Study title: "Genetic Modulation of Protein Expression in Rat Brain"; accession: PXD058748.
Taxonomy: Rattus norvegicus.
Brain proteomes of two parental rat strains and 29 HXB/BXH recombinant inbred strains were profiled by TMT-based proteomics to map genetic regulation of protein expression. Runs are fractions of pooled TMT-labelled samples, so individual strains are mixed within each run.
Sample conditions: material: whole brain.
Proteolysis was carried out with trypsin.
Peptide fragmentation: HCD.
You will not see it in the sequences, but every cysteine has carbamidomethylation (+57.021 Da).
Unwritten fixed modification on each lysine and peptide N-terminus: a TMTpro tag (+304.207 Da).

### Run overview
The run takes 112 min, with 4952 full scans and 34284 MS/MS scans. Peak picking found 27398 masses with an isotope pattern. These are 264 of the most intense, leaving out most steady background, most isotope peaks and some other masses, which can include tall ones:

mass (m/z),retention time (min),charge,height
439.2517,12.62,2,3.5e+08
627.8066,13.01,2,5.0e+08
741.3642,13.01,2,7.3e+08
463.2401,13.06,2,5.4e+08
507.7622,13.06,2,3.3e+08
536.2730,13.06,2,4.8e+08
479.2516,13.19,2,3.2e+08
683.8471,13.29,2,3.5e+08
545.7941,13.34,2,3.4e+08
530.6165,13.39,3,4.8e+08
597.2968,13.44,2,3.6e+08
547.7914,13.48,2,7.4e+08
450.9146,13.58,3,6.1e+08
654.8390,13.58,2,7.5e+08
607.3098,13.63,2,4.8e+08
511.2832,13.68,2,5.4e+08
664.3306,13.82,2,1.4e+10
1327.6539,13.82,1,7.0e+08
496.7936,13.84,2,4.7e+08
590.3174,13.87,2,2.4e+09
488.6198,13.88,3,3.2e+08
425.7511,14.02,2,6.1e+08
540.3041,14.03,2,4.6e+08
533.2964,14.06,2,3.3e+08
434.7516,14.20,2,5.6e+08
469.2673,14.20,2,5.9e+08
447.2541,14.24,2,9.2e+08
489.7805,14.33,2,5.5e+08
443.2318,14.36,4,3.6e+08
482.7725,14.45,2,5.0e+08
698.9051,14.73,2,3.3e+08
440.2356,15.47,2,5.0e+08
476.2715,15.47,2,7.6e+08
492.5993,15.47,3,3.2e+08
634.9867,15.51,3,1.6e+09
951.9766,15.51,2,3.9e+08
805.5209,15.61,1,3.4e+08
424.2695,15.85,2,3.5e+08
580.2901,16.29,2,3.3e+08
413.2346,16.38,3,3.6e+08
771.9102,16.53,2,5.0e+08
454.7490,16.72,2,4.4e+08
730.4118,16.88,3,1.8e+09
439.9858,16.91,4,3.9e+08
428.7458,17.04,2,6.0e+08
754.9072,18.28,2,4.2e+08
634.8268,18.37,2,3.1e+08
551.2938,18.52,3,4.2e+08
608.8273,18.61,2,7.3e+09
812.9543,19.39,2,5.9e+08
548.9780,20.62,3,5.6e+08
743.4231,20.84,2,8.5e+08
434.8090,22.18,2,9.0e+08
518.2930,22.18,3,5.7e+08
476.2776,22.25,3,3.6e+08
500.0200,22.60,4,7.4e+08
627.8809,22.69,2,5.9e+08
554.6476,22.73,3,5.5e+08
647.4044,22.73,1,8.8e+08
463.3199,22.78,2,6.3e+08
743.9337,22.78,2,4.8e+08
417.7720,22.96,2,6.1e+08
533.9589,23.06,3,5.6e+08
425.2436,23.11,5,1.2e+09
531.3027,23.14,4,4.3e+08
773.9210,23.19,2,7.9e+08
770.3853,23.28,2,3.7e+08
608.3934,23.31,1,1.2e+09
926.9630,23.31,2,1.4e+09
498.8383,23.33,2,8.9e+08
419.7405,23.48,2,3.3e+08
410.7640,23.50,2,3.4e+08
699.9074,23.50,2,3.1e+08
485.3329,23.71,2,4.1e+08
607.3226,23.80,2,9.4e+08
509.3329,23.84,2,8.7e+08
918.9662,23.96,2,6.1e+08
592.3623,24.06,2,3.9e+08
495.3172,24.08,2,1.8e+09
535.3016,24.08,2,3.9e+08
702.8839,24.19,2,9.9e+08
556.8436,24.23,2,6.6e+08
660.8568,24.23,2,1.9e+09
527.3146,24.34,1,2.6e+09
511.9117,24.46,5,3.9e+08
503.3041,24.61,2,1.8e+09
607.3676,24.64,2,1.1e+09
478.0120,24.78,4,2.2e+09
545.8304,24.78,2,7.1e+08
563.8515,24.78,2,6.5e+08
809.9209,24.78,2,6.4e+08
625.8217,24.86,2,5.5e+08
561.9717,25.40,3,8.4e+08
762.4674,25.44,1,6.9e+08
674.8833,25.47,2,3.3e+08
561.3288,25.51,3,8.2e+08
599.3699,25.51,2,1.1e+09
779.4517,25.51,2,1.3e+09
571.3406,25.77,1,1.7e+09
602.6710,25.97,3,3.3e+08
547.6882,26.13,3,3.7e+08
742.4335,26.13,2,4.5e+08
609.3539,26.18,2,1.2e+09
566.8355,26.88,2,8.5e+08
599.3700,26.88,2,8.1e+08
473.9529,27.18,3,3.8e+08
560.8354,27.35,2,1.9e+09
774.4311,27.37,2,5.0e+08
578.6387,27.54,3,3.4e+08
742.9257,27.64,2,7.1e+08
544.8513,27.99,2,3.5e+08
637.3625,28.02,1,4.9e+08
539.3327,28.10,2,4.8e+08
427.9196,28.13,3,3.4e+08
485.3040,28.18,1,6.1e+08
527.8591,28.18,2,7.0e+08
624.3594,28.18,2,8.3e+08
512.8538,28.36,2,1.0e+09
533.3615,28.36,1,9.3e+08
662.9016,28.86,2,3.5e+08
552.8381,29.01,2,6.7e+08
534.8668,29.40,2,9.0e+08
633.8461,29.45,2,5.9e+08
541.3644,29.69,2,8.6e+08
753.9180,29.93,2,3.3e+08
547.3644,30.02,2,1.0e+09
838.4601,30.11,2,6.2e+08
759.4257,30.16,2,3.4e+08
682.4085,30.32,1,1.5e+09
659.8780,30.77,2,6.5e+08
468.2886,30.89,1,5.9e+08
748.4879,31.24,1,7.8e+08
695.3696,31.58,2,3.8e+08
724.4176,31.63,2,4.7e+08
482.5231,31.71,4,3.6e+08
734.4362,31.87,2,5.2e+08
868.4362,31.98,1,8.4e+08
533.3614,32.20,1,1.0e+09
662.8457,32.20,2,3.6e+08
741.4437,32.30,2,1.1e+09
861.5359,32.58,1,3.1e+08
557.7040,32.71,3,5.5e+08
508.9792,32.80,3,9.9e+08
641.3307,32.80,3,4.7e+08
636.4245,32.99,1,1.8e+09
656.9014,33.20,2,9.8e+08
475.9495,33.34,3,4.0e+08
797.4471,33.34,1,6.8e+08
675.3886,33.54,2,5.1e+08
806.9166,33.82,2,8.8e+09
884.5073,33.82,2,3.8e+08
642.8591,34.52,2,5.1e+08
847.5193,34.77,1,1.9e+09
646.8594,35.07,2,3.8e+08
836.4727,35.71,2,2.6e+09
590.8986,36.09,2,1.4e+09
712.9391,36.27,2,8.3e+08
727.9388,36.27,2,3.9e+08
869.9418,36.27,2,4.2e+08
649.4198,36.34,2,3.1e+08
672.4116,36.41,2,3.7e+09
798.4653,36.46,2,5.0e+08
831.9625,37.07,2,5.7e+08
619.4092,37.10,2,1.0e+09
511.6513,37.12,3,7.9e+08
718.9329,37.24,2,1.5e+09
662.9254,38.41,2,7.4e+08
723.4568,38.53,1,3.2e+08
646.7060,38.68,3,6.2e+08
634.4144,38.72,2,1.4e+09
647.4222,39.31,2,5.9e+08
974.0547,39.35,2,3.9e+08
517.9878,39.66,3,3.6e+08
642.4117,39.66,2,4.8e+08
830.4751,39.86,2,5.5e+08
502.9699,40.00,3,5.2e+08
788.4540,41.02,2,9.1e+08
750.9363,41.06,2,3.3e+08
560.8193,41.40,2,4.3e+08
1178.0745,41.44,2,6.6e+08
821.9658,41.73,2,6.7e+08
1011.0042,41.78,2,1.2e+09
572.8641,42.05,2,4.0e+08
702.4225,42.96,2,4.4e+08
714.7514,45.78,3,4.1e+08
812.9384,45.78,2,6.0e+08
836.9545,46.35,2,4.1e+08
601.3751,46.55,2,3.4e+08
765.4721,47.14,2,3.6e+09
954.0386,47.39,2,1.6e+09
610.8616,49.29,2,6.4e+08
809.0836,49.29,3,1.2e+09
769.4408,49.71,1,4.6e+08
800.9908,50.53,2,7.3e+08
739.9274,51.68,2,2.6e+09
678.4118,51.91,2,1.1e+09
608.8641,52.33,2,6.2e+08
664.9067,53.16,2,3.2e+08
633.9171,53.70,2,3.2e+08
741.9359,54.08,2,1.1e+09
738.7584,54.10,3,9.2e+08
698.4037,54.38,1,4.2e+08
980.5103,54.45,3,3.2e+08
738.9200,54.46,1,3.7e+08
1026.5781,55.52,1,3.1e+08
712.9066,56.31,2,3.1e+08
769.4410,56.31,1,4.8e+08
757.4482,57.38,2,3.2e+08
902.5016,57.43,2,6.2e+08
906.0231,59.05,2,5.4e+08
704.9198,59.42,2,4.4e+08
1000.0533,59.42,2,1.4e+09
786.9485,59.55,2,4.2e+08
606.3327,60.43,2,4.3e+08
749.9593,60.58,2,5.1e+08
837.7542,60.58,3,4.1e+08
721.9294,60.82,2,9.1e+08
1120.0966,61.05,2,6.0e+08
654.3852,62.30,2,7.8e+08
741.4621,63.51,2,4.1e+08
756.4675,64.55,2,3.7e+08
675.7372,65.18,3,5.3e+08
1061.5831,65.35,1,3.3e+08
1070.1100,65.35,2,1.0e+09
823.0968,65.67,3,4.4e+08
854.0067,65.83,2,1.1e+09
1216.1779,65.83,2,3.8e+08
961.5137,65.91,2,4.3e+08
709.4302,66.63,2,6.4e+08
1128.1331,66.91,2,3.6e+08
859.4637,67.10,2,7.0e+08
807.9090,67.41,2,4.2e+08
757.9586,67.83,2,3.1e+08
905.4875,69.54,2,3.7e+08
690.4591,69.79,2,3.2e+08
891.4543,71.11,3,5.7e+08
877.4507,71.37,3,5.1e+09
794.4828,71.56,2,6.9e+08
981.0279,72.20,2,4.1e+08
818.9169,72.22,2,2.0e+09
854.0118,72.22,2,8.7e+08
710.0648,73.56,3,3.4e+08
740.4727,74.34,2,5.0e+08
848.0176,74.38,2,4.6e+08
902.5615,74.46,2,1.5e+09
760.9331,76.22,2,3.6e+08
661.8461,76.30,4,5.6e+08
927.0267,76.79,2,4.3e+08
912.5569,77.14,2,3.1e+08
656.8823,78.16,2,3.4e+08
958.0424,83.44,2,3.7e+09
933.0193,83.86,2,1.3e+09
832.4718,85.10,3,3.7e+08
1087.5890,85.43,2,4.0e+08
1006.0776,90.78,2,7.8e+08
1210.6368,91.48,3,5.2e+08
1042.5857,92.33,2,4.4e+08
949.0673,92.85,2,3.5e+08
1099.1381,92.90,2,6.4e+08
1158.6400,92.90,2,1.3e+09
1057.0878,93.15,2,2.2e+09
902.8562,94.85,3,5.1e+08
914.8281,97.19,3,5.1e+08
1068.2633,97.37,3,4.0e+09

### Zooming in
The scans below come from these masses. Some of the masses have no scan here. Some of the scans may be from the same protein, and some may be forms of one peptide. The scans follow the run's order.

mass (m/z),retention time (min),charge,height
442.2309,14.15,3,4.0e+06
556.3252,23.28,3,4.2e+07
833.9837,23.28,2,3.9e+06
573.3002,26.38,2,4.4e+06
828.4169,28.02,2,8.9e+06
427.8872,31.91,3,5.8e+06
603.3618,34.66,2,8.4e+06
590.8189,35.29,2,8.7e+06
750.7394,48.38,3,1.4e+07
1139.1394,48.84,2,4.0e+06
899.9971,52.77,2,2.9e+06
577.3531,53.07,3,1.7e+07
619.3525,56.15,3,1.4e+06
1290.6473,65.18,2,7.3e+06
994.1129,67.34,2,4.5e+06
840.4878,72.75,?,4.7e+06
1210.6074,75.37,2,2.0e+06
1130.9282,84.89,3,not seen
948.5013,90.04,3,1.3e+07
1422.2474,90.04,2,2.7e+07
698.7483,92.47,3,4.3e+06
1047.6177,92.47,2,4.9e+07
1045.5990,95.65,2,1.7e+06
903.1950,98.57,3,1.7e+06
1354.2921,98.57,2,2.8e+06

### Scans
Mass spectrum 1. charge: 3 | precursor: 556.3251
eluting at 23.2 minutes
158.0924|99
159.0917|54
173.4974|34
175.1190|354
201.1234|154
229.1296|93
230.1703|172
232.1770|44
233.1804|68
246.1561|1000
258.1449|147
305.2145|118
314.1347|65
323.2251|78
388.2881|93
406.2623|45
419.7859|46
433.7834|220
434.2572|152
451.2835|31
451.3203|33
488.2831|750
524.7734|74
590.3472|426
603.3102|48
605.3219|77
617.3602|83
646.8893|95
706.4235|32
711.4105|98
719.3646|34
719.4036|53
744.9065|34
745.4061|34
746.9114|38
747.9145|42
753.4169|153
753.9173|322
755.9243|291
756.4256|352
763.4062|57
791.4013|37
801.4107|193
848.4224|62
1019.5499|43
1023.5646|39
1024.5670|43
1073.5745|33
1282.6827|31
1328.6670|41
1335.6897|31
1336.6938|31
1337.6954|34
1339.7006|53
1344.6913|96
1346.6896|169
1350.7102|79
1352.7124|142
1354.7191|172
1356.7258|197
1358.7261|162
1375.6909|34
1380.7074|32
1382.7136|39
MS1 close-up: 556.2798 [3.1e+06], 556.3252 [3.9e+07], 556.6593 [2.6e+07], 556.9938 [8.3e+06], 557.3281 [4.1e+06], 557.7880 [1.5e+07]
Marked peaks:
* 175.1190 = y1
* 246.1561 = y2
* 488.2831 = y4
* 603.3102 = y5
* 801.4107 = y7
* 617.3602 = y8^2+
* 434.2572 = b1
* 433.7834 = b2^2+
* 590.3472 = b5^2+
* 646.8893 = b6^2+
* 711.4105 = b7^2+
* 158.0924 = y1-NH3
* 229.1296 = y2-NH3
* 406.2623 = a1
* 314.1347 = int. PTD
* 305.2145 = cleaved tag
Proposed peptide: EKPTDLEAR
Match probability: 99%
From: Neurofibromin (Nf1, P97526)

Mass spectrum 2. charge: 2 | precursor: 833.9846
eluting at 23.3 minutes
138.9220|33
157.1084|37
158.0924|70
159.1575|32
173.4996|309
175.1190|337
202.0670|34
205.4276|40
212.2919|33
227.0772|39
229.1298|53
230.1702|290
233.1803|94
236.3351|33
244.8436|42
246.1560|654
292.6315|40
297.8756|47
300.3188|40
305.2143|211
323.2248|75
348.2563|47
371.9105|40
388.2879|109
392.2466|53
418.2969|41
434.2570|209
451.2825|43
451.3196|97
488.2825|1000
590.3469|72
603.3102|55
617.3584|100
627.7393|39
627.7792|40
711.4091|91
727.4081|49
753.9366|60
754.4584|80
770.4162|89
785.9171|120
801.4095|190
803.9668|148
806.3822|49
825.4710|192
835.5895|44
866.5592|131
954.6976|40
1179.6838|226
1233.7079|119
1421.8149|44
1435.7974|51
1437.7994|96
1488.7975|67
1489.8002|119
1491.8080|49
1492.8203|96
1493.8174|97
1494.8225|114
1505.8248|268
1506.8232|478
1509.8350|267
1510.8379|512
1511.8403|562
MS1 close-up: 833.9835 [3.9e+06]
The same neutral mass as scan 1, in a different charge state and at about the same time. Recurring here: scan 1's b5^2+, b7^2+, y1, y2, y4, y5, y7 and y8^2+.
Marked peaks:
* 175.1190 = y1
* 246.1560 = y2
* 488.2825 = y4
* 603.3102 = y5
* 801.4095 = y7
* 1233.7079 = y8
* 617.3584 = y8^2+
* 434.2570 = b1
* 866.5592 = b2
* 1179.6838 = b5
* 590.3469 = b5^2+
* 1421.8149 = b7
* 711.4091 = b7^2+
* 157.1084 = y1-H2O
* 158.0924 = y1-NH3
* 229.1298 = y2-NH3
* 825.4710 = parent-NH3^2+
* 305.2143 = cleaved tag
Proposed peptide: EKPTDLEAR
Match probability: 98%
From: Neurofibromin (Nf1, P97526)

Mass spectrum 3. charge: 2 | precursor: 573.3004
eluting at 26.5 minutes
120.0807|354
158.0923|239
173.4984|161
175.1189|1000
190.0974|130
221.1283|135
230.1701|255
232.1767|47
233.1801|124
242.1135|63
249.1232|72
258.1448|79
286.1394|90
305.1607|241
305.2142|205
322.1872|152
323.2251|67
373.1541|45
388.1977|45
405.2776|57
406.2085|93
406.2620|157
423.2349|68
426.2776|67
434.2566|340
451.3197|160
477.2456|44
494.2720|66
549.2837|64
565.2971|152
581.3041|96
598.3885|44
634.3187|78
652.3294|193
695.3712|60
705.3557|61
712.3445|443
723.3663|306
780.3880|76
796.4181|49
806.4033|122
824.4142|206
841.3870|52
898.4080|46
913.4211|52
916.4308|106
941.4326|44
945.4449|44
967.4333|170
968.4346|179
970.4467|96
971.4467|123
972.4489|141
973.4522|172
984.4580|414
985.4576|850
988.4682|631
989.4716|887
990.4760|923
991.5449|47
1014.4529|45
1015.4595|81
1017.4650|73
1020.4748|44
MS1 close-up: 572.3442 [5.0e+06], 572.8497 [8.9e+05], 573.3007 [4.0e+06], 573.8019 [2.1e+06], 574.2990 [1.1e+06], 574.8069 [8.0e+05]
Marked peaks:
* 175.1189 = y1
* 322.1872 = y2
* 423.2349 = y3
* 494.2720 = y4
* 581.3041 = y5
* 712.3445 = y6
* 434.2566 = b1
* 565.2971 = b2
* 652.3294 = b3
* 723.3663 = b4
* 824.4142 = b5
* 158.0923 = y1-NH3
* 305.1607 = y2-NH3
* 406.2085 = y3-NH3
* 477.2456 = y4-NH3
* 634.3187 = b3-H2O
* 705.3557 = b4-H2O
* 806.4033 = b5-H2O
* 406.2620 = a1
* 695.3712 = a4
* 796.4181 = a5
* 120.0807 = immonium F
* 305.2142 = cleaved tag
Proposed peptide: EMSATFR
Match probability: 99%
From: Lysophosphatidic acid receptor 1 (Lpar1, P61794)

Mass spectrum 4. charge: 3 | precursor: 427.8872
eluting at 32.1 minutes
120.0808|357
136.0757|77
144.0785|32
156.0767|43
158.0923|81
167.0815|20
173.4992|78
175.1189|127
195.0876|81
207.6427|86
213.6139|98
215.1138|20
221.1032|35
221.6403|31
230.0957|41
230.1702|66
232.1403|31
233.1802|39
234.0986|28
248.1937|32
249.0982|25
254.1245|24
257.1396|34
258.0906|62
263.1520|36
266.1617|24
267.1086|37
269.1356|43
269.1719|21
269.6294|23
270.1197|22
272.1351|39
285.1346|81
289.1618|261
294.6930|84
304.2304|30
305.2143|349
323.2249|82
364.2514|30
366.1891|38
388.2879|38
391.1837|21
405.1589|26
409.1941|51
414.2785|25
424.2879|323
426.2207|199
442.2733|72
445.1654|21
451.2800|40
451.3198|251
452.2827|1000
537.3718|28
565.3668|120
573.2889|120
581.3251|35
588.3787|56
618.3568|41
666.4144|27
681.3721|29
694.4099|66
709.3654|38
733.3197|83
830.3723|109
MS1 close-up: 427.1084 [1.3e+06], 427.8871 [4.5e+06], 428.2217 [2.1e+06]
Marked peaks:
* 175.1189 = y1
* 232.1403 = y2
* 289.1618 = y3
* 426.2207 = y4
* 213.6139 = y4^2+
* 573.2889 = y5
* 733.3197 = y6
* 830.3723 = y7
* 452.2827 = b1
* 709.3654 = b3
* 158.0923 = y1-NH3
* 215.1138 = y2-NH3
* 272.1351 = y3-NH3
* 409.1941 = y4-NH3
* 424.2879 = a1
* 681.3721 = a3
* 195.0876 = int. HG
* 230.0957 = int. PC-CO
* 257.1396 = int. FH-CO
* 258.0906 = int. PC
* 285.1346 = int. FH
* 405.1589 = int. PCF
* 445.1654 = int. CFH
* 120.0808 = immonium F
* 305.2143 = cleaved tag
Proposed peptide: FPCFHGGR
Match probability: 99%
From: Contactin-associated protein 1 (Cntnap1, P97846)

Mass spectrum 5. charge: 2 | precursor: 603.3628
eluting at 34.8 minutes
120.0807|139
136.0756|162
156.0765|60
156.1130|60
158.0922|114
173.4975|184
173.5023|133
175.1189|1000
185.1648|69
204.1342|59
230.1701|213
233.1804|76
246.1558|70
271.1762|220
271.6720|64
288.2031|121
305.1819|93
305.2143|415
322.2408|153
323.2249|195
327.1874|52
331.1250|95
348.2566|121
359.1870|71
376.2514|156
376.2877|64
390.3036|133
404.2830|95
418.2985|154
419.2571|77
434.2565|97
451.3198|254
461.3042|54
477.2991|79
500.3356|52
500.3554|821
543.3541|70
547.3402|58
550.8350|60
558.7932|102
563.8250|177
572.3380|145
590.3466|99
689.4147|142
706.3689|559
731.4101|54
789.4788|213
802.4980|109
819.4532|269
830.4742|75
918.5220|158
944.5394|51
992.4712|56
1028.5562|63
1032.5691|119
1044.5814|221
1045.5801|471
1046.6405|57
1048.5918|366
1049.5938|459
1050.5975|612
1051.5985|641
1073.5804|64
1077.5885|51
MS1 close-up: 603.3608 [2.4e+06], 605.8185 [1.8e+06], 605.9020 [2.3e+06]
Marked peaks:
* 175.1189 = y1
* 288.2031 = y2
* 500.3554 = y4
* 830.4742 = y7
* 376.2514 = b1
* 477.2991 = b2
* 706.3689 = b4
* 819.4532 = b5
* 918.5220 = b6
* 158.0922 = y1-NH3
* 271.1762 = y2-NH3
* 348.2566 = a1
* 331.1250 = int. TND
* 305.2143 = cleaved tag
Proposed peptide: ATNDLVLR
Match probability: 99%
From: Microtubule-associated serine/threonine-protein kinase 1 (Mast1, Q810W7)

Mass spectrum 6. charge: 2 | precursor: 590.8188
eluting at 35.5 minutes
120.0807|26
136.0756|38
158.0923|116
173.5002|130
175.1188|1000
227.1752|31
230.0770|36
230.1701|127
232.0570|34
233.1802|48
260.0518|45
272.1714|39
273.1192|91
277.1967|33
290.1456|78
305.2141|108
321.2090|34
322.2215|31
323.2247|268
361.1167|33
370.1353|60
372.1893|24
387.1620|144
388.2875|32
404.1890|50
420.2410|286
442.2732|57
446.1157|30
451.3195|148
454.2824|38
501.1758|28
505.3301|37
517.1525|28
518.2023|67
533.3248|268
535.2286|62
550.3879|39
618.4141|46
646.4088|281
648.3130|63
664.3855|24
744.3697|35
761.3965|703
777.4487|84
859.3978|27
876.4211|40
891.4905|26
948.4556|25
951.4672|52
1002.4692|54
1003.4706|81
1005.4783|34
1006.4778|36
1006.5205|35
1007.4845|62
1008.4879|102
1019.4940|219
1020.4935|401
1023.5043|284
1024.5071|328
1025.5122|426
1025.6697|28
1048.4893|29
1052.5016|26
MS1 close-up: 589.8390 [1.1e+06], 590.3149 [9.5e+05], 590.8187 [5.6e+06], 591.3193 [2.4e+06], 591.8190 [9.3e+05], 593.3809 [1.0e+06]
Marked peaks:
* 175.1188 = y1
* 290.1456 = y2
* 404.1890 = y3
* 535.2286 = y4
* 648.3130 = y5
* 761.3965 = y6
* 420.2410 = b1
* 533.3248 = b2
* 646.4088 = b3
* 777.4487 = b4
* 891.4905 = b5
* 1006.5205 = b6
* 158.0923 = y1-NH3
* 273.1192 = y2-NH3
* 387.1620 = y3-NH3
* 518.2023 = y4-NH3
* 744.3697 = y6-NH3
* 505.3301 = a2
* 618.4141 = a3
* 227.1752 = int. LL
* 230.0770 = int. ND
* 361.1167 = int. MND
* 305.2141 = cleaved tag
Proposed peptide: DLLMNDR
Match probability: 99%
From: Sister chromatid cohesion protein PDS5 homolog A (Pds5a, A4L9P7) (or a close relative)

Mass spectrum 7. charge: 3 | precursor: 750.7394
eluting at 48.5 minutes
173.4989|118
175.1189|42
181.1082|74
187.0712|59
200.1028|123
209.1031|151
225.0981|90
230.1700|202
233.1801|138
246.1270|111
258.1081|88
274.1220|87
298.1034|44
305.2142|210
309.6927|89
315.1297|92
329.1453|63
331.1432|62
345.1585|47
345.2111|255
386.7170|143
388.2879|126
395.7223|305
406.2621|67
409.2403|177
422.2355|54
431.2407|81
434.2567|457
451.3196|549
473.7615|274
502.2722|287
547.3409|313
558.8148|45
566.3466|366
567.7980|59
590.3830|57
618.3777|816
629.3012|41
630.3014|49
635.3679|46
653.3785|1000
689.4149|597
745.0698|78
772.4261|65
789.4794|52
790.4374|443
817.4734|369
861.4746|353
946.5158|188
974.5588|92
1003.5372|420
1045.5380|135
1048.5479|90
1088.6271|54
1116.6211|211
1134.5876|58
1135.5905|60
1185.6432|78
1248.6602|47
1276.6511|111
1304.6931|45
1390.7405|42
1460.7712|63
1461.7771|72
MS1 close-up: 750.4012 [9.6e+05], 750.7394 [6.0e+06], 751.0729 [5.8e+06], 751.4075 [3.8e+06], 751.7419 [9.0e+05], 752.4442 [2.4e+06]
Marked peaks:
* 451.3196 = y1
* 566.3466 = y2
* 653.3785 = y3
* 790.4374 = y4
* 395.7223 = y4^2+
* 861.4746 = y5
* 431.2407 = y5^2+
* 974.5588 = y6
* 1134.5876 = y7
* 567.7980 = y7^2+
* 1304.6931 = y9
* 434.2567 = b1
* 547.3409 = b2
* 618.3777 = b3
* 689.4149 = b4
* 817.4734 = b5
* 946.5158 = b6
* 1003.5372 = b7
* 1116.6211 = b8
* 1276.6511 = b9
* 1460.7712 = b11
* 635.3679 = y3-H2O
* 772.4261 = y4-H2O
* 386.7170 = y4-H2O^2+
* 422.2355 = y5-H2O^2+
* 406.2621 = a1
* 590.3830 = a3
* 789.4794 = a5
* 1088.6271 = a8
* 1248.6602 = a9
* 745.0698 = parent-NH3^3+
* 181.1082 = int. AH-CO
* 187.0712 = int. EG
* 200.1028 = int. AQ
* 209.1031 = int. AH
* 225.0981 = int. HS
* 246.1270 = int. LC-CO
* 258.1081 = int. QE
* 274.1220 = int. LC
* 315.1297 = int. QEG
* 329.1453 = int. AQE
* 331.1432 = int. GLC
* 345.1585 = int. CIA
* 305.2142 = cleaved tag
* 1135.5905 = y7 13C
* 1461.7771 = b11 13C
Proposed peptide: ELAAQEGLCIAHSDK
Match probability: 99%
From: Metabotropic glutamate receptor 1 (Grm1, P23385)

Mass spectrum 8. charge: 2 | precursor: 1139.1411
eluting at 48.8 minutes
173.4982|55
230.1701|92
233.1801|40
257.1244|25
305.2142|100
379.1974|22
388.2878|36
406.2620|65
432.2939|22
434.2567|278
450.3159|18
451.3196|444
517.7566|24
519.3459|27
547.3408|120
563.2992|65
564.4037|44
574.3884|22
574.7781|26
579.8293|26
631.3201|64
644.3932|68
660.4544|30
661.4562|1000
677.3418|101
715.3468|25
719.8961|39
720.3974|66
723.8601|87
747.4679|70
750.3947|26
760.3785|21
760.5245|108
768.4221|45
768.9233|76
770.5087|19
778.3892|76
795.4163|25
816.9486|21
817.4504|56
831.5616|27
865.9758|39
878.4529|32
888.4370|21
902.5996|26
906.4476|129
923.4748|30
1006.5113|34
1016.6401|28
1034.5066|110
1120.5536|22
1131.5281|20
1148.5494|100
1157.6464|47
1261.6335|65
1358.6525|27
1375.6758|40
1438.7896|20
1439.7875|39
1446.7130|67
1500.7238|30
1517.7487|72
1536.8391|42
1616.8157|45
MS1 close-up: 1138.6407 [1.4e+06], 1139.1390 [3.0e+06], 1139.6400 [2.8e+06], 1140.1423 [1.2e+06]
Marked peaks:
* 451.3196 = y1
* 564.4037 = y2
* 661.4562 = y3
* 760.5245 = y4
* 831.5616 = y5
* 902.5996 = y6
* 1016.6401 = y7
* 434.2567 = b1
* 563.2992 = b2
* 677.3418 = b3
* 778.3892 = b4
* 906.4476 = b5
* 1034.5066 = b6
* 1148.5494 = b7
* 1261.6335 = b8
* 1375.6758 = b9
* 1446.7130 = b10
* 1517.7487 = b11
* 1616.8157 = b12
* 760.3785 = b4-H2O
* 888.4370 = b5-H2O
* 1131.5281 = b7-NH3
* 1358.6525 = b9-NH3
* 1500.7238 = b11-NH3
* 406.2620 = a1
* 750.3947 = a4
* 878.4529 = a5
* 1006.5113 = a6
* 1120.5536 = a7
* 257.1244 = int. QQ
* 305.2142 = cleaved tag
Proposed peptide: EENTQQNLNAAVPIK
Match probability: 99%
From: FK506-binding protein-like (Fkbpl, Q6MG81)
Apparently also in the isolation window: ELPPPPPSPPSEPAQK, charge 2, m/z 1138.64; its peaks: b2 547.3408, b3 644.3932, y4 747.4679, y8 1157.6464, y11 1438.7896

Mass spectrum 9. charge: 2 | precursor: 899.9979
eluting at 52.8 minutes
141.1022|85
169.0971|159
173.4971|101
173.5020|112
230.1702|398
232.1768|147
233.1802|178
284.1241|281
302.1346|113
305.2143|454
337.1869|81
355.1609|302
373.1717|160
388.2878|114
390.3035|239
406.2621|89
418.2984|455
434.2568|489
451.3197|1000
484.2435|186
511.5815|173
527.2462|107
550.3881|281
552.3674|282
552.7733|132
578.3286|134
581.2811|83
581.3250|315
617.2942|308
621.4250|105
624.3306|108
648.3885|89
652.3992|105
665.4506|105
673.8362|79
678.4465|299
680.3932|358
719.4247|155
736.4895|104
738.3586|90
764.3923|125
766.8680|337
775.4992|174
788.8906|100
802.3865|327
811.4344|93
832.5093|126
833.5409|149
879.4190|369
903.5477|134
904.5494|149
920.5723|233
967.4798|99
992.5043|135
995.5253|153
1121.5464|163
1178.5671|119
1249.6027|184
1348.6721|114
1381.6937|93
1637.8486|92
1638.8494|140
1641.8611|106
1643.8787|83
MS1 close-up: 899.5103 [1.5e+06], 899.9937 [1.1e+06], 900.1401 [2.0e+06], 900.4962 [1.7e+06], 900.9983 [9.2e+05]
Marked peaks:
* 451.3197 = y1
* 550.3881 = y2
* 621.4250 = y3
* 678.4465 = y4
* 920.5723 = y6
* 1381.6937 = y10
* 418.2984 = b1
* 578.3286 = b2
* 764.3923 = b4
* 879.4190 = b5
* 992.5043 = b6
* 1121.5464 = b7
* 1178.5671 = b8
* 1249.6027 = b9
* 1348.6721 = b10
* 903.5477 = y6-NH3
* 390.3035 = a1
* 305.2143 = cleaved tag
* 904.5494 = y6-NH3 13C
Proposed peptide: ICGEDLEGAVK
Match probability: 99%
From: Endosome-lysosome associated apoptosis and autophagy regulator 1 (Elapor1, F1MAB2)

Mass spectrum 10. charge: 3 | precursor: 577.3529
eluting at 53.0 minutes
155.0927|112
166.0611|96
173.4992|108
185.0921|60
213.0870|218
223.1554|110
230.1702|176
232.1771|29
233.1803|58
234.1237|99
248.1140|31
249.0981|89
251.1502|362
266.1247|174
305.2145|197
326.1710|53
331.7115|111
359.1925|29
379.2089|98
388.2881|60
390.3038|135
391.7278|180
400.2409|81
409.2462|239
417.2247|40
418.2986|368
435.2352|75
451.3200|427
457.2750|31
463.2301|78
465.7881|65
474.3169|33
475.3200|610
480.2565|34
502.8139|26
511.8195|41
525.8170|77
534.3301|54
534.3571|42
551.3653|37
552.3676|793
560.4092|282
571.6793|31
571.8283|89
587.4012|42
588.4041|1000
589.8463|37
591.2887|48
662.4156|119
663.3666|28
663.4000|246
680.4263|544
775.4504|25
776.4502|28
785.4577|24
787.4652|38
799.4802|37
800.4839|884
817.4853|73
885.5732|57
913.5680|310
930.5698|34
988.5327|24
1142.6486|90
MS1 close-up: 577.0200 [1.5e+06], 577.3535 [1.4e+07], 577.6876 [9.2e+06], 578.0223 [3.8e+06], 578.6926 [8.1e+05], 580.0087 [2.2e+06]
Marked peaks:
* 451.3200 = y1
* 552.3676 = y2
* 680.4263 = y3
* 817.4853 = y4
* 409.2462 = y4^2+
* 930.5698 = y5
* 465.7881 = y5^2+
* 1142.6486 = y7
* 571.8283 = y7^2+
* 418.2986 = b1
* 475.3200 = b2
* 588.4041 = b3
* 800.4839 = b5
* 913.5680 = b6
* 525.8170 = b7^2+
* 589.8463 = b8^2+
* 534.3571 = y2-H2O
* 662.4156 = y3-H2O
* 663.4000 = y3-NH3
* 331.7115 = y3-H2O^2+
* 799.4802 = y4-H2O
* 400.2409 = y4-H2O^2+
* 457.2750 = y5-NH3^2+
* 390.3038 = a1
* 560.4092 = a3
* 885.5732 = a6
* 571.6793 = parent-NH3^3+
* 185.0921 = int. PD-CO
* 213.0870 = int. PD
* 223.1554 = int. LH-CO
* 251.1502 = int. LH
* 266.1247 = int. HQ
* 326.1710 = int. IPD
* 379.2089 = int. LHQ
* 463.2301 = int. PDLH
* 480.2565 = int. LHQT
* 591.2887 = int. PDLHQ
* 305.2145 = cleaved tag
Proposed peptide: IGIPDLHQTK
Match probability: 99%
From: SH3 and multiple ankyrin repeat domains protein 1 (Shank1, Q9WV48)

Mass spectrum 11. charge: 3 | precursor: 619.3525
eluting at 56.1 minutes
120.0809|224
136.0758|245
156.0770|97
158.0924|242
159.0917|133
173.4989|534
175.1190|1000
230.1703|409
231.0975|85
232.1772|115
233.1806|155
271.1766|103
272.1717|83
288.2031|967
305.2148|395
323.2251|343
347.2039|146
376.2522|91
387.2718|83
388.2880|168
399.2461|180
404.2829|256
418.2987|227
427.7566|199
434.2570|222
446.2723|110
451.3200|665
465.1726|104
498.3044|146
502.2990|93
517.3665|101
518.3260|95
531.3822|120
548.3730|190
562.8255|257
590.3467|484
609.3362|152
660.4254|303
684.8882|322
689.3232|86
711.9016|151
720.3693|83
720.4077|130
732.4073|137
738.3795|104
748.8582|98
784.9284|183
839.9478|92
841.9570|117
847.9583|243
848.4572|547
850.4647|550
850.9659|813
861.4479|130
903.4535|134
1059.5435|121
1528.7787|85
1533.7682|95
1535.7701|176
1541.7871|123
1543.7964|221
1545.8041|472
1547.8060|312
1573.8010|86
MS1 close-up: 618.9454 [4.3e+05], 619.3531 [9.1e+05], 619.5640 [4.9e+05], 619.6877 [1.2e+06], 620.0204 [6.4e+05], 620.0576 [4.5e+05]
Marked peaks:
* 175.1190 = y1
* 288.2031 = y2
* 732.4073 = y6
* 861.4479 = y7
* 711.9016 = y9^2+
* 434.2570 = b1
* 498.3044 = b3^2+
* 562.8255 = b4^2+
* 684.8882 = b6^2+
* 720.4077 = b7^2+
* 784.9284 = b8^2+
* 158.0924 = y1-NH3
* 271.1766 = y2-NH3
* 305.2148 = cleaved tag
Proposed peptide: EKEELMAELR
Match probability: 99%
From: Lys-63-specific deubiquitinase BRCC36 (Brcc3, B2RYM5)

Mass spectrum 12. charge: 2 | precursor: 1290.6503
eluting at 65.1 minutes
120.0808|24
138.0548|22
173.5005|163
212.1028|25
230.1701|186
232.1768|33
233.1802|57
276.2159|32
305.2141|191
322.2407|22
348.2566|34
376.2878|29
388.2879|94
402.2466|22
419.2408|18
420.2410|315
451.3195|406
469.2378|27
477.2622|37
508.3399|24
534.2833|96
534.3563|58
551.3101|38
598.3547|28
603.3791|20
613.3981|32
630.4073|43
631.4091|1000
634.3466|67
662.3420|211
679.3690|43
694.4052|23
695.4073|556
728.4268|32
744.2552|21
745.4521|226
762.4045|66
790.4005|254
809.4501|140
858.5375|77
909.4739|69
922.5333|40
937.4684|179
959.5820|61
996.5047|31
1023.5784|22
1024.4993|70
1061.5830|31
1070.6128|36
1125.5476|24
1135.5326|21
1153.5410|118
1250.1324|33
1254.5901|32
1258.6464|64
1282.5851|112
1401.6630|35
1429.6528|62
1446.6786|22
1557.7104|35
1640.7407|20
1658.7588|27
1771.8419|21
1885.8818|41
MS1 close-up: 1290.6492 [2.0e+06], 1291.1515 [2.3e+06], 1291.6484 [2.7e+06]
Marked peaks:
* 451.3195 = y1
* 598.3547 = y2
* 695.4073 = y3
* 809.4501 = y4
* 922.5333 = y5
* 1023.5784 = y6
* 420.2410 = b1
* 477.2622 = b2
* 534.2833 = b3
* 662.3420 = b4
* 790.4005 = b5
* 937.4684 = b6
* 1024.4993 = b7
* 1153.5410 = b8
* 1282.5851 = b9
* 1429.6528 = b10
* 1557.7104 = b11
* 1658.7588 = b12
* 1771.8419 = b13
* 1885.8818 = b14
* 534.3563 = y2-CH4SO
* 631.4091 = y3-CH4SO
* 745.4521 = y4-CH4SO
* 858.5375 = y5-CH4SO
* 959.5820 = y6-CH4SO
* 1135.5326 = b8-H2O
* 1640.7407 = b12-H2O
* 634.3466 = a4
* 762.4045 = a5
* 909.4739 = a6
* 996.5047 = a7
* 1125.5476 = a8
* 1254.5901 = a9
* 1401.6630 = a10
* 1258.6464 = parent-CH4SO^2+
* 212.1028 = int. NP
* 120.0808 = immonium F
* 305.2141 = cleaved tag
Proposed peptide: DGGQQFSEEFQTLNPM[+15.9949]K
Match probability: 99%
From: Maleylacetoacetate isomerase (Gstz1, P57113)

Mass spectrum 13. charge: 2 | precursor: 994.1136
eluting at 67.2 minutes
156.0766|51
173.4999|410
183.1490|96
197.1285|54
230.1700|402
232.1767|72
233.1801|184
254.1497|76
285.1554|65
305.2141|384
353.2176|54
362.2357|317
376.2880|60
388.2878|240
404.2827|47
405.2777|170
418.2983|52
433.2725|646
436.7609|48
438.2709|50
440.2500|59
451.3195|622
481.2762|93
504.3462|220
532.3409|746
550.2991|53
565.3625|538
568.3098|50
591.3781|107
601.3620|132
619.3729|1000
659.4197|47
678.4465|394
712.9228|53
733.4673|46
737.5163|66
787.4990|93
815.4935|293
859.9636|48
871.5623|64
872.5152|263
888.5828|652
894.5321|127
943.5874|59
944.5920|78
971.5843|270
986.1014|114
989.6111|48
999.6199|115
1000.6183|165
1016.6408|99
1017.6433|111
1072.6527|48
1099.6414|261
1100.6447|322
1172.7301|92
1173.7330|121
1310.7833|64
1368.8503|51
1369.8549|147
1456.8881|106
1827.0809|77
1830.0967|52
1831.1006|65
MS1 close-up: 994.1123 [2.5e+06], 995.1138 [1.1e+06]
Marked peaks:
* 451.3195 = y1
* 565.3625 = y2
* 678.4465 = y3
* 888.5828 = y5
* 1016.6408 = y6
* 1172.7301 = y8
* 1368.8503 = y10
* 362.2357 = b1
* 433.2725 = b2
* 532.3409 = b3
* 619.3729 = b4
* 815.4935 = b6
* 872.5152 = b7
* 971.5843 = b8
* 1099.6414 = b9
* 871.5623 = y5-NH3
* 999.6199 = y6-NH3
* 601.3620 = b4-H2O
* 405.2777 = a2
* 504.3462 = a3
* 591.3781 = a4
* 787.4990 = a6
* 943.5874 = a8
* 197.1285 = int. PV
* 254.1497 = int. PVG
* 285.1554 = int. GVQ
* 353.2176 = int. PVGV
* 438.2709 = int. VQPI
* 481.2762 = int. PVGVQ
* 305.2141 = cleaved tag
* 1017.6433 = y6 13C
* 1100.6447 = b9 13C
* 1173.7330 = y8 13C
Proposed peptide: GAVSPVGVQPILNK
Match probability: 99%
From: Haptoglobin (Hp, P06866)

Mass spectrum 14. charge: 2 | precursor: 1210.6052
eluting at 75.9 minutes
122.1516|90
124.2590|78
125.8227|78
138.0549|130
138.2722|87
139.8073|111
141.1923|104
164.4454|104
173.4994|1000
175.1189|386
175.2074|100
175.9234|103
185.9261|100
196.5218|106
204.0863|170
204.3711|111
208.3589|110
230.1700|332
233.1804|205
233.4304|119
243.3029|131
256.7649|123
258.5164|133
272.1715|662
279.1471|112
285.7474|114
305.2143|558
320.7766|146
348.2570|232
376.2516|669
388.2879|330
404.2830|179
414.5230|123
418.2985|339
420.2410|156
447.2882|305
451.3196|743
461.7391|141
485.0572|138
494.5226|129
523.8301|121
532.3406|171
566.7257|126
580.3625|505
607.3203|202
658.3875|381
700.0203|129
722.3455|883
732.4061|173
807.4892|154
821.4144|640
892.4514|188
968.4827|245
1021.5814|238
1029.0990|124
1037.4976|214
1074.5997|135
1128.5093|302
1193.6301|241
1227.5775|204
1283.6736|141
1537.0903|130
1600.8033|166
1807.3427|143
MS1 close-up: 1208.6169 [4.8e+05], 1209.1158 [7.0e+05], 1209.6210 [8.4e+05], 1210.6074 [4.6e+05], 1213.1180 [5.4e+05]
Marked peaks:
* 451.3196 = y1
* 580.3625 = y2
* 807.4892 = y4
* 1021.5814 = y6
* 1193.6301 = y8
* 376.2516 = b1
* 447.2882 = b2
* 607.3203 = b3
* 722.3455 = b4
* 821.4144 = b5
* 968.4827 = b6
* 1128.5093 = b7
* 1227.5775 = b8
* 348.2570 = a1
* 305.2143 = cleaved tag
Proposed peptide: AACDVFCVGDDVNIEK
Match probability: 99%
From: Nitric oxide synthase 1 (Nos1, P29476)

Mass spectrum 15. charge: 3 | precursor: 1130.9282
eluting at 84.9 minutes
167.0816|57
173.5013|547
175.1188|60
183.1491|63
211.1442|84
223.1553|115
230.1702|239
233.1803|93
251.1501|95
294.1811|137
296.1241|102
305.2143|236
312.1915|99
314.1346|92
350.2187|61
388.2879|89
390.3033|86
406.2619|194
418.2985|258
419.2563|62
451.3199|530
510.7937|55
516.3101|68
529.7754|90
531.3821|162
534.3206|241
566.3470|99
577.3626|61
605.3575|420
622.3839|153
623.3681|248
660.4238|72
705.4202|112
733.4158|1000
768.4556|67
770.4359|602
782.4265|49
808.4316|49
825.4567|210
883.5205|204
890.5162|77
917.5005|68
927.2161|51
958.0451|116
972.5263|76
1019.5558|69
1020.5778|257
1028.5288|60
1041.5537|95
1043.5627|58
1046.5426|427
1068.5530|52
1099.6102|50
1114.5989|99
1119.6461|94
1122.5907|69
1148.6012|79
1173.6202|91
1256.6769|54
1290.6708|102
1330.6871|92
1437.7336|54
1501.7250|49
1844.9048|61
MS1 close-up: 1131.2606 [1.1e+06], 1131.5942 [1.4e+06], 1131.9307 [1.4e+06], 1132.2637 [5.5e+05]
Marked peaks:
* 451.3199 = y1
* 566.3470 = y2
* 623.3681 = y3
* 312.1915 = y3^2+
* 770.4359 = y4
* 883.5205 = y5
* 1020.5778 = y6
* 510.7937 = y6^2+
* 1119.6461 = y7
* 406.2619 = b1
* 534.3206 = b2
* 605.3575 = b3
* 733.4158 = b4
* 917.5005 = b6
* 1046.5426 = b7
* 1256.6769 = b9
* 516.3101 = b2-H2O
* 1028.5288 = b7-H2O
* 577.3626 = a3
* 705.4202 = a4
* 183.1491 = int. PL-CO
* 211.1442 = int. PL
* 223.1553 = int. HI-CO
* 251.1501 = int. HI
* 296.1241 = int. PSE-H2O
* 314.1346 = int. PSE
* 350.2187 = int. IVH
* 305.2143 = cleaved tag
Proposed peptide: TQAQPSEPLTVEAGDSDQIVHIFGDK
Match probability: 99%
From: AT-rich interactive domain-containing protein 4A (Arid4a, A0A0G2K094)
Apparently also in the isolation window: LLETEEEAAFPLGNATPR, charge 2, m/z 1131.60; its peaks: y1 175.1188, b2 531.3821, b3 660.4238, y8 825.4567, b5 890.5162, y9 972.5263, b6 1019.5558, y10 1043.5627, y11 1114.5989, b7 1148.6012, b9 1290.6708, b10 1437.7336, y14 1501.7250, y17 1844.9048

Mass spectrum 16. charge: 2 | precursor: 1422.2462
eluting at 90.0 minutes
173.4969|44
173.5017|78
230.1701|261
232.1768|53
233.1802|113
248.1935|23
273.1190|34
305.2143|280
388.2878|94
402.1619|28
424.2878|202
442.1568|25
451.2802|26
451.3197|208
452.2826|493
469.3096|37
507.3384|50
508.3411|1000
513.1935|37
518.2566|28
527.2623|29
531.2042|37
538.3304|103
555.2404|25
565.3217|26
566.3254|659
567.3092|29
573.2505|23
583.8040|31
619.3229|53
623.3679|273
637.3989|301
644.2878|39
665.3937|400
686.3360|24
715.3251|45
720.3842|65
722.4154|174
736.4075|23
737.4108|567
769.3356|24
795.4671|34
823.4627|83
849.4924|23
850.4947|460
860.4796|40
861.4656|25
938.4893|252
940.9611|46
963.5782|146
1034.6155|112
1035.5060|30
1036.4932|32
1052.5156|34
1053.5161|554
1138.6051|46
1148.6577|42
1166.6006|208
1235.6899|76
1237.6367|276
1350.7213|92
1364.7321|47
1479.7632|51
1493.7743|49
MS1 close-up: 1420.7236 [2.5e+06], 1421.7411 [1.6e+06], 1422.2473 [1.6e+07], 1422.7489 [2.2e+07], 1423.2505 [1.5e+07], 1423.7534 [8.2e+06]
Marked peaks:
* 451.3197 = y1
* 508.3411 = y2
* 623.3679 = y3
* 737.4108 = y4
* 850.4947 = y5
* 963.5782 = y6
* 1034.6155 = y7
* 1148.6577 = y8
* 1235.6899 = y9
* 1364.7321 = y10
* 1493.7743 = y11
* 452.2826 = b1
* 566.3254 = b2
* 665.3937 = b3
* 722.4154 = b4
* 823.4627 = b5
* 938.4893 = b6
* 1053.5161 = b7
* 1166.6006 = b8
* 1237.6367 = b9
* 1350.7213 = b10
* 1479.7632 = b11
* 720.3842 = y4-NH3
* 1035.5060 = b7-H2O
* 1036.4932 = b7-NH3
* 424.2878 = a1
* 538.3304 = a2
* 637.3989 = a3
* 795.4671 = a5
* 1138.6051 = a8
* 273.1190 = int. SNA
* 402.1619 = int. ESNA
* 305.2143 = cleaved tag
Proposed peptide: FNVGTDDIAIEESNAIINDGK
Match probability: 99%
From: Neurexin-1 (Nrxn1, Q63372)

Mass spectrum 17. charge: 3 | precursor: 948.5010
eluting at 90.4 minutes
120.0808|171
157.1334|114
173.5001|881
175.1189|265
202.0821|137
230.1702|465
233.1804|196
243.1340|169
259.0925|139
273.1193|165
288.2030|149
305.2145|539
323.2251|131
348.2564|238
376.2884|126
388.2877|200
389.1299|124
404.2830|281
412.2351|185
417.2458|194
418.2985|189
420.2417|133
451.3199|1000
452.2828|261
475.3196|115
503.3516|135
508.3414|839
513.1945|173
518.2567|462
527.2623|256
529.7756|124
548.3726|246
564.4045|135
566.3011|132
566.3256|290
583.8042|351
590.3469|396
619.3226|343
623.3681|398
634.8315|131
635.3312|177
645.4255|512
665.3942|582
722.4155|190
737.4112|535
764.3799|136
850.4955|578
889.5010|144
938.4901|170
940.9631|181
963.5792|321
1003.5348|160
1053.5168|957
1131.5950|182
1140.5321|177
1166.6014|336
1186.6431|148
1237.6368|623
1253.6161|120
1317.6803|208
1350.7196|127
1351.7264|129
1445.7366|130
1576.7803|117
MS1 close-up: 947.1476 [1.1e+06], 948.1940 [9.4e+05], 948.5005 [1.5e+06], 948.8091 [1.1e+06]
Same neutral mass as scan 16, in a different charge state and at about the same time. The peaks in common include that scan's b9, b10, y1, y2, y3, y4, y5 and y6.
Marked peaks:
* 451.3199 = y1
* 508.3414 = y2
* 623.3681 = y3
* 737.4112 = y4
* 850.4955 = y5
* 963.5792 = y6
* 452.2828 = b1
* 566.3256 = b2
* 665.3942 = b3
* 722.4155 = b4
* 938.4901 = b6
* 1053.5168 = b7
* 1166.6014 = b8
* 1237.6368 = b9
* 1350.7196 = b10
* 202.0821 = int. SN
* 243.1340 = int. IE
* 259.0925 = int. EE
* 273.1193 = int. SNA
* 389.1299 = int. GTDD
* 120.0808 = immonium F
* 305.2145 = cleaved tag
* 1351.7264 = b10 13C
Proposed peptide: FNVGTDDIAIEESNAIINDGK
Match probability: 99%
From: Neurexin-1 (Nrxn1, Q63372)
Apparently also in the isolation window: VVQEENQHMQMTIQALQDELR, charge 3, m/z 948.81; its peaks: y1 175.1189, y2 288.2030, y3 417.2458, b2 503.3516, b5 889.5010, b6 1003.5348, b7 1131.5950, y10 1186.6431, y11 1317.6803, y12 1445.7366, y13 1576.7803

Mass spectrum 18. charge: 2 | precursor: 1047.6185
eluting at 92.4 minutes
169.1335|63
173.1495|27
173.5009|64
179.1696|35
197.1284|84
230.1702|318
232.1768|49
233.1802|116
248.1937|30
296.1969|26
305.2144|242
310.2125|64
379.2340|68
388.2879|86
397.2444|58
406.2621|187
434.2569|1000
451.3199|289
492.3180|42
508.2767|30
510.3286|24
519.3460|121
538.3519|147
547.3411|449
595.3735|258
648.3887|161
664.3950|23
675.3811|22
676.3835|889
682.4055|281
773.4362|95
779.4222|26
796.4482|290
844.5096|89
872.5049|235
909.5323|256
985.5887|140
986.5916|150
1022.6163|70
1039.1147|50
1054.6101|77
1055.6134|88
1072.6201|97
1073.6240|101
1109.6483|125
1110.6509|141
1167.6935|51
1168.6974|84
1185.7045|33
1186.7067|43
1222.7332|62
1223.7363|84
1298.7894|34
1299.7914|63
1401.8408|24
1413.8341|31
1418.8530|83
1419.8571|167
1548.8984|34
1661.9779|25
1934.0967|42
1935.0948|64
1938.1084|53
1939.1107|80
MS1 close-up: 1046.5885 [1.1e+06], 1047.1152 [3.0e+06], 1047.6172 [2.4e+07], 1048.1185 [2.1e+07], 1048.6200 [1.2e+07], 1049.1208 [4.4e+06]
Marked peaks:
* 451.3199 = y1
* 538.3519 = y2
* 595.3735 = y3
* 682.4055 = y4
* 796.4482 = y5
* 909.5323 = y6
* 1022.6163 = y7
* 1109.6483 = y8
* 1222.7332 = y9
* 1418.8530 = y11
* 434.2569 = b1
* 547.3411 = b2
* 676.3835 = b3
* 773.4362 = b4
* 872.5049 = b5
* 985.5887 = b6
* 1072.6201 = b7
* 1185.7045 = b8
* 1298.7894 = b9
* 664.3950 = y4-H2O
* 779.4222 = y5-NH3
* 1054.6101 = b7-H2O
* 1167.6935 = b8-H2O
* 406.2621 = a1
* 519.3460 = a2
* 648.3887 = a3
* 844.5096 = a5
* 1039.1147 = parent-NH3^2+
* 169.1335 = int. PV-CO
* 197.1284 = int. PV
* 310.2125 = int. PVL
* 397.2444 = int. PVLS
* 510.3286 = int. PVLSI
* 305.2144 = cleaved tag
* 986.5916 = b6 13C
* 1055.6134 = b7-H2O 13C
* 1073.6240 = b7 13C
* 1110.6509 = y8 13C
* 1186.7067 = b8 13C
* 1223.7363 = y9 13C
Proposed peptide: EIEPVLSILNSGSK
Match probability: 99%
From: Nitric oxide synthase 1 (Nos1, P29476)

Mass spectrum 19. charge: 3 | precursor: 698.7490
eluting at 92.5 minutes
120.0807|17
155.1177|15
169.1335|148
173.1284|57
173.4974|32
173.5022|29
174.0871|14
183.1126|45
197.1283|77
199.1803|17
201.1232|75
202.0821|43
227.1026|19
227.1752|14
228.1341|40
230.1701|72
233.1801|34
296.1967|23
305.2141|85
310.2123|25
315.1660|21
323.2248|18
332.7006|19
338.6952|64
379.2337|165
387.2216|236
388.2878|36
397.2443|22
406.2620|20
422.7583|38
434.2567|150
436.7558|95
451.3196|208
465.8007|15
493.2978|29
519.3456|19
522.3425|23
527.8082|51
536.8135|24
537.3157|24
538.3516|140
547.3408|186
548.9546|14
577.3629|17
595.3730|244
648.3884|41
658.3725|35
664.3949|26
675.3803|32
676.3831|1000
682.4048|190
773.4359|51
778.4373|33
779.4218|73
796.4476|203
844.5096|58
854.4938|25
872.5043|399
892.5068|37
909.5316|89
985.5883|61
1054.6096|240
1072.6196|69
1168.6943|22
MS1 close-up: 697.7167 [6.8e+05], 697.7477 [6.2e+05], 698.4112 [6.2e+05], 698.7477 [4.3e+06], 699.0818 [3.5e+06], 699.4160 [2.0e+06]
Same neutral mass as scan 18, at another charge and at about the same time. Recurring here: scan 18's b6, b7, y1, y2, y3, y4, y5 and y6.
Marked peaks:
* 451.3196 = y1
* 538.3516 = y2
* 595.3730 = y3
* 682.4048 = y4
* 796.4476 = y5
* 909.5316 = y6
* 434.2567 = b1
* 547.3408 = b2
* 676.3831 = b3
* 773.4359 = b4
* 872.5043 = b5
* 985.5883 = b6
* 1072.6196 = b7
* 577.3629 = y3-H2O
* 664.3949 = y4-H2O
* 332.7006 = y4-H2O^2+
* 778.4373 = y5-H2O
* 779.4218 = y5-NH3
* 892.5068 = y6-NH3
* 658.3725 = b3-H2O
* 854.4938 = b5-H2O
* 1054.6096 = b7-H2O
* 406.2620 = a1
* 519.3456 = a2
* 648.3884 = a3
* 844.5096 = a5
* 169.1335 = int. PV-CO
* 173.1284 = int. LS-CO
* 174.0871 = int. NS-CO
* 183.1126 = int. LS-H2O
* 197.1283 = int. PV
* 199.1803 = int. IL-CO
* 201.1232 = int. LS
* 202.0821 = int. NS
* 227.1026 = int. EP
* 227.1752 = int. IL
* 228.1341 = int. LN
* 310.2123 = int. PVL
* 315.1660 = int. LNS
* 397.2443 = int. PVLS
* 305.2141 = cleaved tag
Proposed peptide: EIEPVLSILNSGSK
Match probability: 99%
From: Nitric oxide synthase 1 (Nos1, P29476)

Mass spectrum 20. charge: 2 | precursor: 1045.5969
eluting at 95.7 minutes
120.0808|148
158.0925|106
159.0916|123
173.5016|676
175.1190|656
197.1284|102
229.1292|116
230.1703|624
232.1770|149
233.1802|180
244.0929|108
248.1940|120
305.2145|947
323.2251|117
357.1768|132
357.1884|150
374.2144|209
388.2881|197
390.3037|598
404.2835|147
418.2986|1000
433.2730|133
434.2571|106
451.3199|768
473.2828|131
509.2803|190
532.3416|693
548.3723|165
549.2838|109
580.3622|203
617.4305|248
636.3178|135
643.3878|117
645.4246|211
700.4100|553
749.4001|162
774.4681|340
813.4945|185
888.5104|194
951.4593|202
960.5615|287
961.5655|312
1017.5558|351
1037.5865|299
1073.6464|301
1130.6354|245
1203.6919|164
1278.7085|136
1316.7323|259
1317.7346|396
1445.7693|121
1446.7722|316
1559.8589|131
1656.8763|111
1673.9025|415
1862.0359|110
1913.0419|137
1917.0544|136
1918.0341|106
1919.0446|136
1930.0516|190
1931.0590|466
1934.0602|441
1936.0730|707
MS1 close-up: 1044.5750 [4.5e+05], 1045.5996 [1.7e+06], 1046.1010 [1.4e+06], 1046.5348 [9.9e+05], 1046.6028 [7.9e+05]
Marked peaks:
* 175.1190 = y1
* 374.2144 = y4
* 473.2828 = y5
* 643.3878 = y7
* 700.4100 = y8
* 813.4945 = y9
* 960.5615 = y10
* 1073.6464 = y11
* 1316.7323 = y13
* 1445.7693 = y14
* 418.2986 = b1
* 532.3416 = b2
* 645.4246 = b3
* 774.4681 = b4
* 888.5104 = b5
* 1017.5558 = b6
* 1130.6354 = b7
* 158.0925 = y1-NH3
* 229.1292 = y2-NH3
* 357.1884 = y4-NH3
* 390.3037 = a1
* 617.4305 = a3
* 244.0929 = int. EN
* 357.1768 = int. NLE
* 120.0808 = immonium F
* 305.2145 = cleaved tag
* 961.5655 = y10 13C
* 1317.7346 = y13 13C
Proposed peptide: LNLENEIFIGGLVGAAR
Match probability: 99%
From: Contactin-associated protein 1 (Cntnap1, P97846)

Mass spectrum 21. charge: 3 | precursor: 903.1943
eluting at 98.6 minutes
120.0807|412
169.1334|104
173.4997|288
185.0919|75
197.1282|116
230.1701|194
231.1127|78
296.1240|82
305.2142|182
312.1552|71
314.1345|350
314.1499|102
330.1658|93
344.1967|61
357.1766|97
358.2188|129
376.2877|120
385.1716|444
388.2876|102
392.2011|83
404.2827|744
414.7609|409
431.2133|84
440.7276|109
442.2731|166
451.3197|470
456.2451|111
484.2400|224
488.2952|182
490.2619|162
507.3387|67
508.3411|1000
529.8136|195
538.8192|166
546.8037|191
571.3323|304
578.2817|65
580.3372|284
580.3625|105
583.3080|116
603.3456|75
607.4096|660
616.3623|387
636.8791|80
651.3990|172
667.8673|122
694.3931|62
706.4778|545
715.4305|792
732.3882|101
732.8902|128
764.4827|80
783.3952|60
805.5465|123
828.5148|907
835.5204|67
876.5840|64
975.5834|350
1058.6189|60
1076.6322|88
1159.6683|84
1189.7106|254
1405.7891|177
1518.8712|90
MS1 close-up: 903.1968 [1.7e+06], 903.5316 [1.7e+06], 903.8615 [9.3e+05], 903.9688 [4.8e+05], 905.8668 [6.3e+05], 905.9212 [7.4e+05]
Marked peaks:
* 451.3197 = y1
* 508.3411 = y2
* 607.4096 = y3
* 706.4778 = y4
* 805.5465 = y5
* 876.5840 = y6
* 1189.7106 = y9
* 404.2827 = b1
* 616.3623 = b3
* 715.4305 = b4
* 828.5148 = b5
* 975.5834 = b6
* 1076.6322 = b7
* 1405.7891 = b10
* 1518.8712 = b11
* 1058.6189 = b7-H2O
* 1159.6683 = b8-H2O
* 376.2877 = a1
* 296.1240 = int. PTD-H2O
* 312.1552 = int. PDV
* 314.1345 = int. PTD
* 330.1658 = int. TID
* 385.1716 = int. PTDA
* 431.2133 = int. TTID
* 484.2400 = int. PTDAV
* 583.3080 = int. PTDAVV
* 120.0807 = immonium F
* 305.2142 = cleaved tag
Proposed peptide: VPDVLFTTIDLPTDAVVVGK
Match probability: 99%
From: C2 calcium-dependent domain containing 5 (C2cd5, A0ABK0LND7)

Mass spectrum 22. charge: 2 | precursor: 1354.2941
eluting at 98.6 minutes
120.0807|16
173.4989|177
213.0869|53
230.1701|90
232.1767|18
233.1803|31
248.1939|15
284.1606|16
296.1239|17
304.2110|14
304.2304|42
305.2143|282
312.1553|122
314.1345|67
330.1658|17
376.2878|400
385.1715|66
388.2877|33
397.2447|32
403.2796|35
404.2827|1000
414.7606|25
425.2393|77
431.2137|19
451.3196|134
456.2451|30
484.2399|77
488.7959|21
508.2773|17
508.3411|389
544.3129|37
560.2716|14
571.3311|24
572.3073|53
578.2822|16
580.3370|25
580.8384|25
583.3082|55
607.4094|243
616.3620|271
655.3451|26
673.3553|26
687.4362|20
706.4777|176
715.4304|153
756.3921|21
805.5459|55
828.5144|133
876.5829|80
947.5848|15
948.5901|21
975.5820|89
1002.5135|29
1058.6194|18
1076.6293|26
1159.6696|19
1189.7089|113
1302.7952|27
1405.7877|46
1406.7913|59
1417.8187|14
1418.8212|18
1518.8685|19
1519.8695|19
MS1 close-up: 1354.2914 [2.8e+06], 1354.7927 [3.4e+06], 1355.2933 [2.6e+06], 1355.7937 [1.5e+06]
Same neutral mass as scan 21, at another charge and at about the same time. Recurring here: scan 21's b11, y1, y2, y3, y4, y5, y6 and y9.
Marked peaks:
* 451.3196 = y1
* 508.3411 = y2
* 607.4094 = y3
* 706.4777 = y4
* 805.5459 = y5
* 876.5829 = y6
* 1189.7089 = y9
* 1302.7952 = y10
* 1417.8187 = y11
* 404.2827 = b1
* 616.3620 = b3
* 715.4304 = b4
* 828.5144 = b5
* 975.5820 = b6
* 1076.6293 = b7
* 1405.7877 = b10
* 1518.8685 = b11
* 1058.6194 = b7-H2O
* 1159.6696 = b8-H2O
* 376.2878 = a1
* 687.4362 = a4
* 947.5848 = a6
* 213.0869 = int. PD
* 296.1239 = int. PTD-H2O
* 312.1553 = int. PDV
* 314.1345 = int. PTD
* 330.1658 = int. TID
* 385.1715 = int. PTDA
* 425.2393 = int. PDVL
* 431.2137 = int. TTID
* 484.2399 = int. PTDAV
* 572.3073 = int. PDVLF
* 583.3082 = int. PTDAVV
* 673.3553 = int. PDVLFT
* 120.0807 = immonium F
* 305.2143 = cleaved tag
* 1406.7913 = b10 13C
* 1418.8212 = y11 13C
* 1519.8695 = b11 13C
Proposed peptide: VPDVLFTTIDLPTDAVVVGK
Match probability: 99%
From: C2 calcium-dependent domain containing 5 (C2cd5, A0ABK0LND7)

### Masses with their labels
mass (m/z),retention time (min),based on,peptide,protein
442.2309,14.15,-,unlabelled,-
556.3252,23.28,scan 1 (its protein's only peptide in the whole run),EKPTDLEAR,Nf1 (rests on one peptide)
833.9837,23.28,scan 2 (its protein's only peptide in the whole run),EKPTDLEAR,Nf1 (rests on one peptide)
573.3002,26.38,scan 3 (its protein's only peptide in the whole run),EMSATFR,Lpar1 (rests on one peptide)
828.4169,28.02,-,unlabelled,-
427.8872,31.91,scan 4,FPCFHGGR,Cntnap1
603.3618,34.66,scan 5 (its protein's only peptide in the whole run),ATNDLVLR,Mast1 (rests on one peptide)
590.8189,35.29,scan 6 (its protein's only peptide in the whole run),DLLMNDR,Pds5a (or a close relative) (rests on one peptide)
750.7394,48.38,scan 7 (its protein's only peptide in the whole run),ELAAQEGLCIAHSDK,Grm1 (rests on one peptide)
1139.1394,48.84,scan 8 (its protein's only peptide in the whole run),EENTQQNLNAAVPIK,Fkbpl (rests on one peptide)
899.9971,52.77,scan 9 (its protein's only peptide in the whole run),ICGEDLEGAVK,Elapor1 (rests on one peptide)
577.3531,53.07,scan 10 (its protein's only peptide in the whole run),IGIPDLHQTK,Shank1 (rests on one peptide)
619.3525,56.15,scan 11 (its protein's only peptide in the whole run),EKEELMAELR,Brcc3 (rests on one peptide)
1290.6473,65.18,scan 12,DGGQQFSEEFQTLNPM[+15.9949]K,Gstz1
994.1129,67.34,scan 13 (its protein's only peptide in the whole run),GAVSPVGVQPILNK,Hp (rests on one peptide)
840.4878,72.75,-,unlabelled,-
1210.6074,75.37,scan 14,AACDVFCVGDDVNIEK,Nos1
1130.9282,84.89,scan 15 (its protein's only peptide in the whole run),TQAQPSEPLTVEAGDSDQIVHIFGDK,Arid4a (rests on one peptide)
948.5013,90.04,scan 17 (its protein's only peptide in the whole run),FNVGTDDIAIEESNAIINDGK,Nrxn1 (rests on one peptide)
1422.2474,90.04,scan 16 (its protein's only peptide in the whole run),FNVGTDDIAIEESNAIINDGK,Nrxn1 (rests on one peptide)
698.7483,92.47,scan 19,EIEPVLSILNSGSK,Nos1
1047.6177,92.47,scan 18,EIEPVLSILNSGSK,Nos1
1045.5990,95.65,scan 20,LNLENEIFIGGLVGAAR,Cntnap1
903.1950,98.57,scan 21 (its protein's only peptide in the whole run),VPDVLFTTIDLPTDAVVVGK,C2cd5 (rests on one peptide)
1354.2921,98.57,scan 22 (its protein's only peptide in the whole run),VPDVLFTTIDLPTDAVVVGK,C2cd5 (rests on one peptide)

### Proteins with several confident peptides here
- Scans 4 and 20: 2 peptides of Contactin-associated protein 1 (Cntnap1, P97846). These scans cover residues 296-312 and 967-974 of its 1381 residues.
- Scans 14, 18 and 19: 2 peptides of Nitric oxide synthase 1 (Nos1, P29476). These scans cover residues 203-216 and 937-952 of its 1429 residues.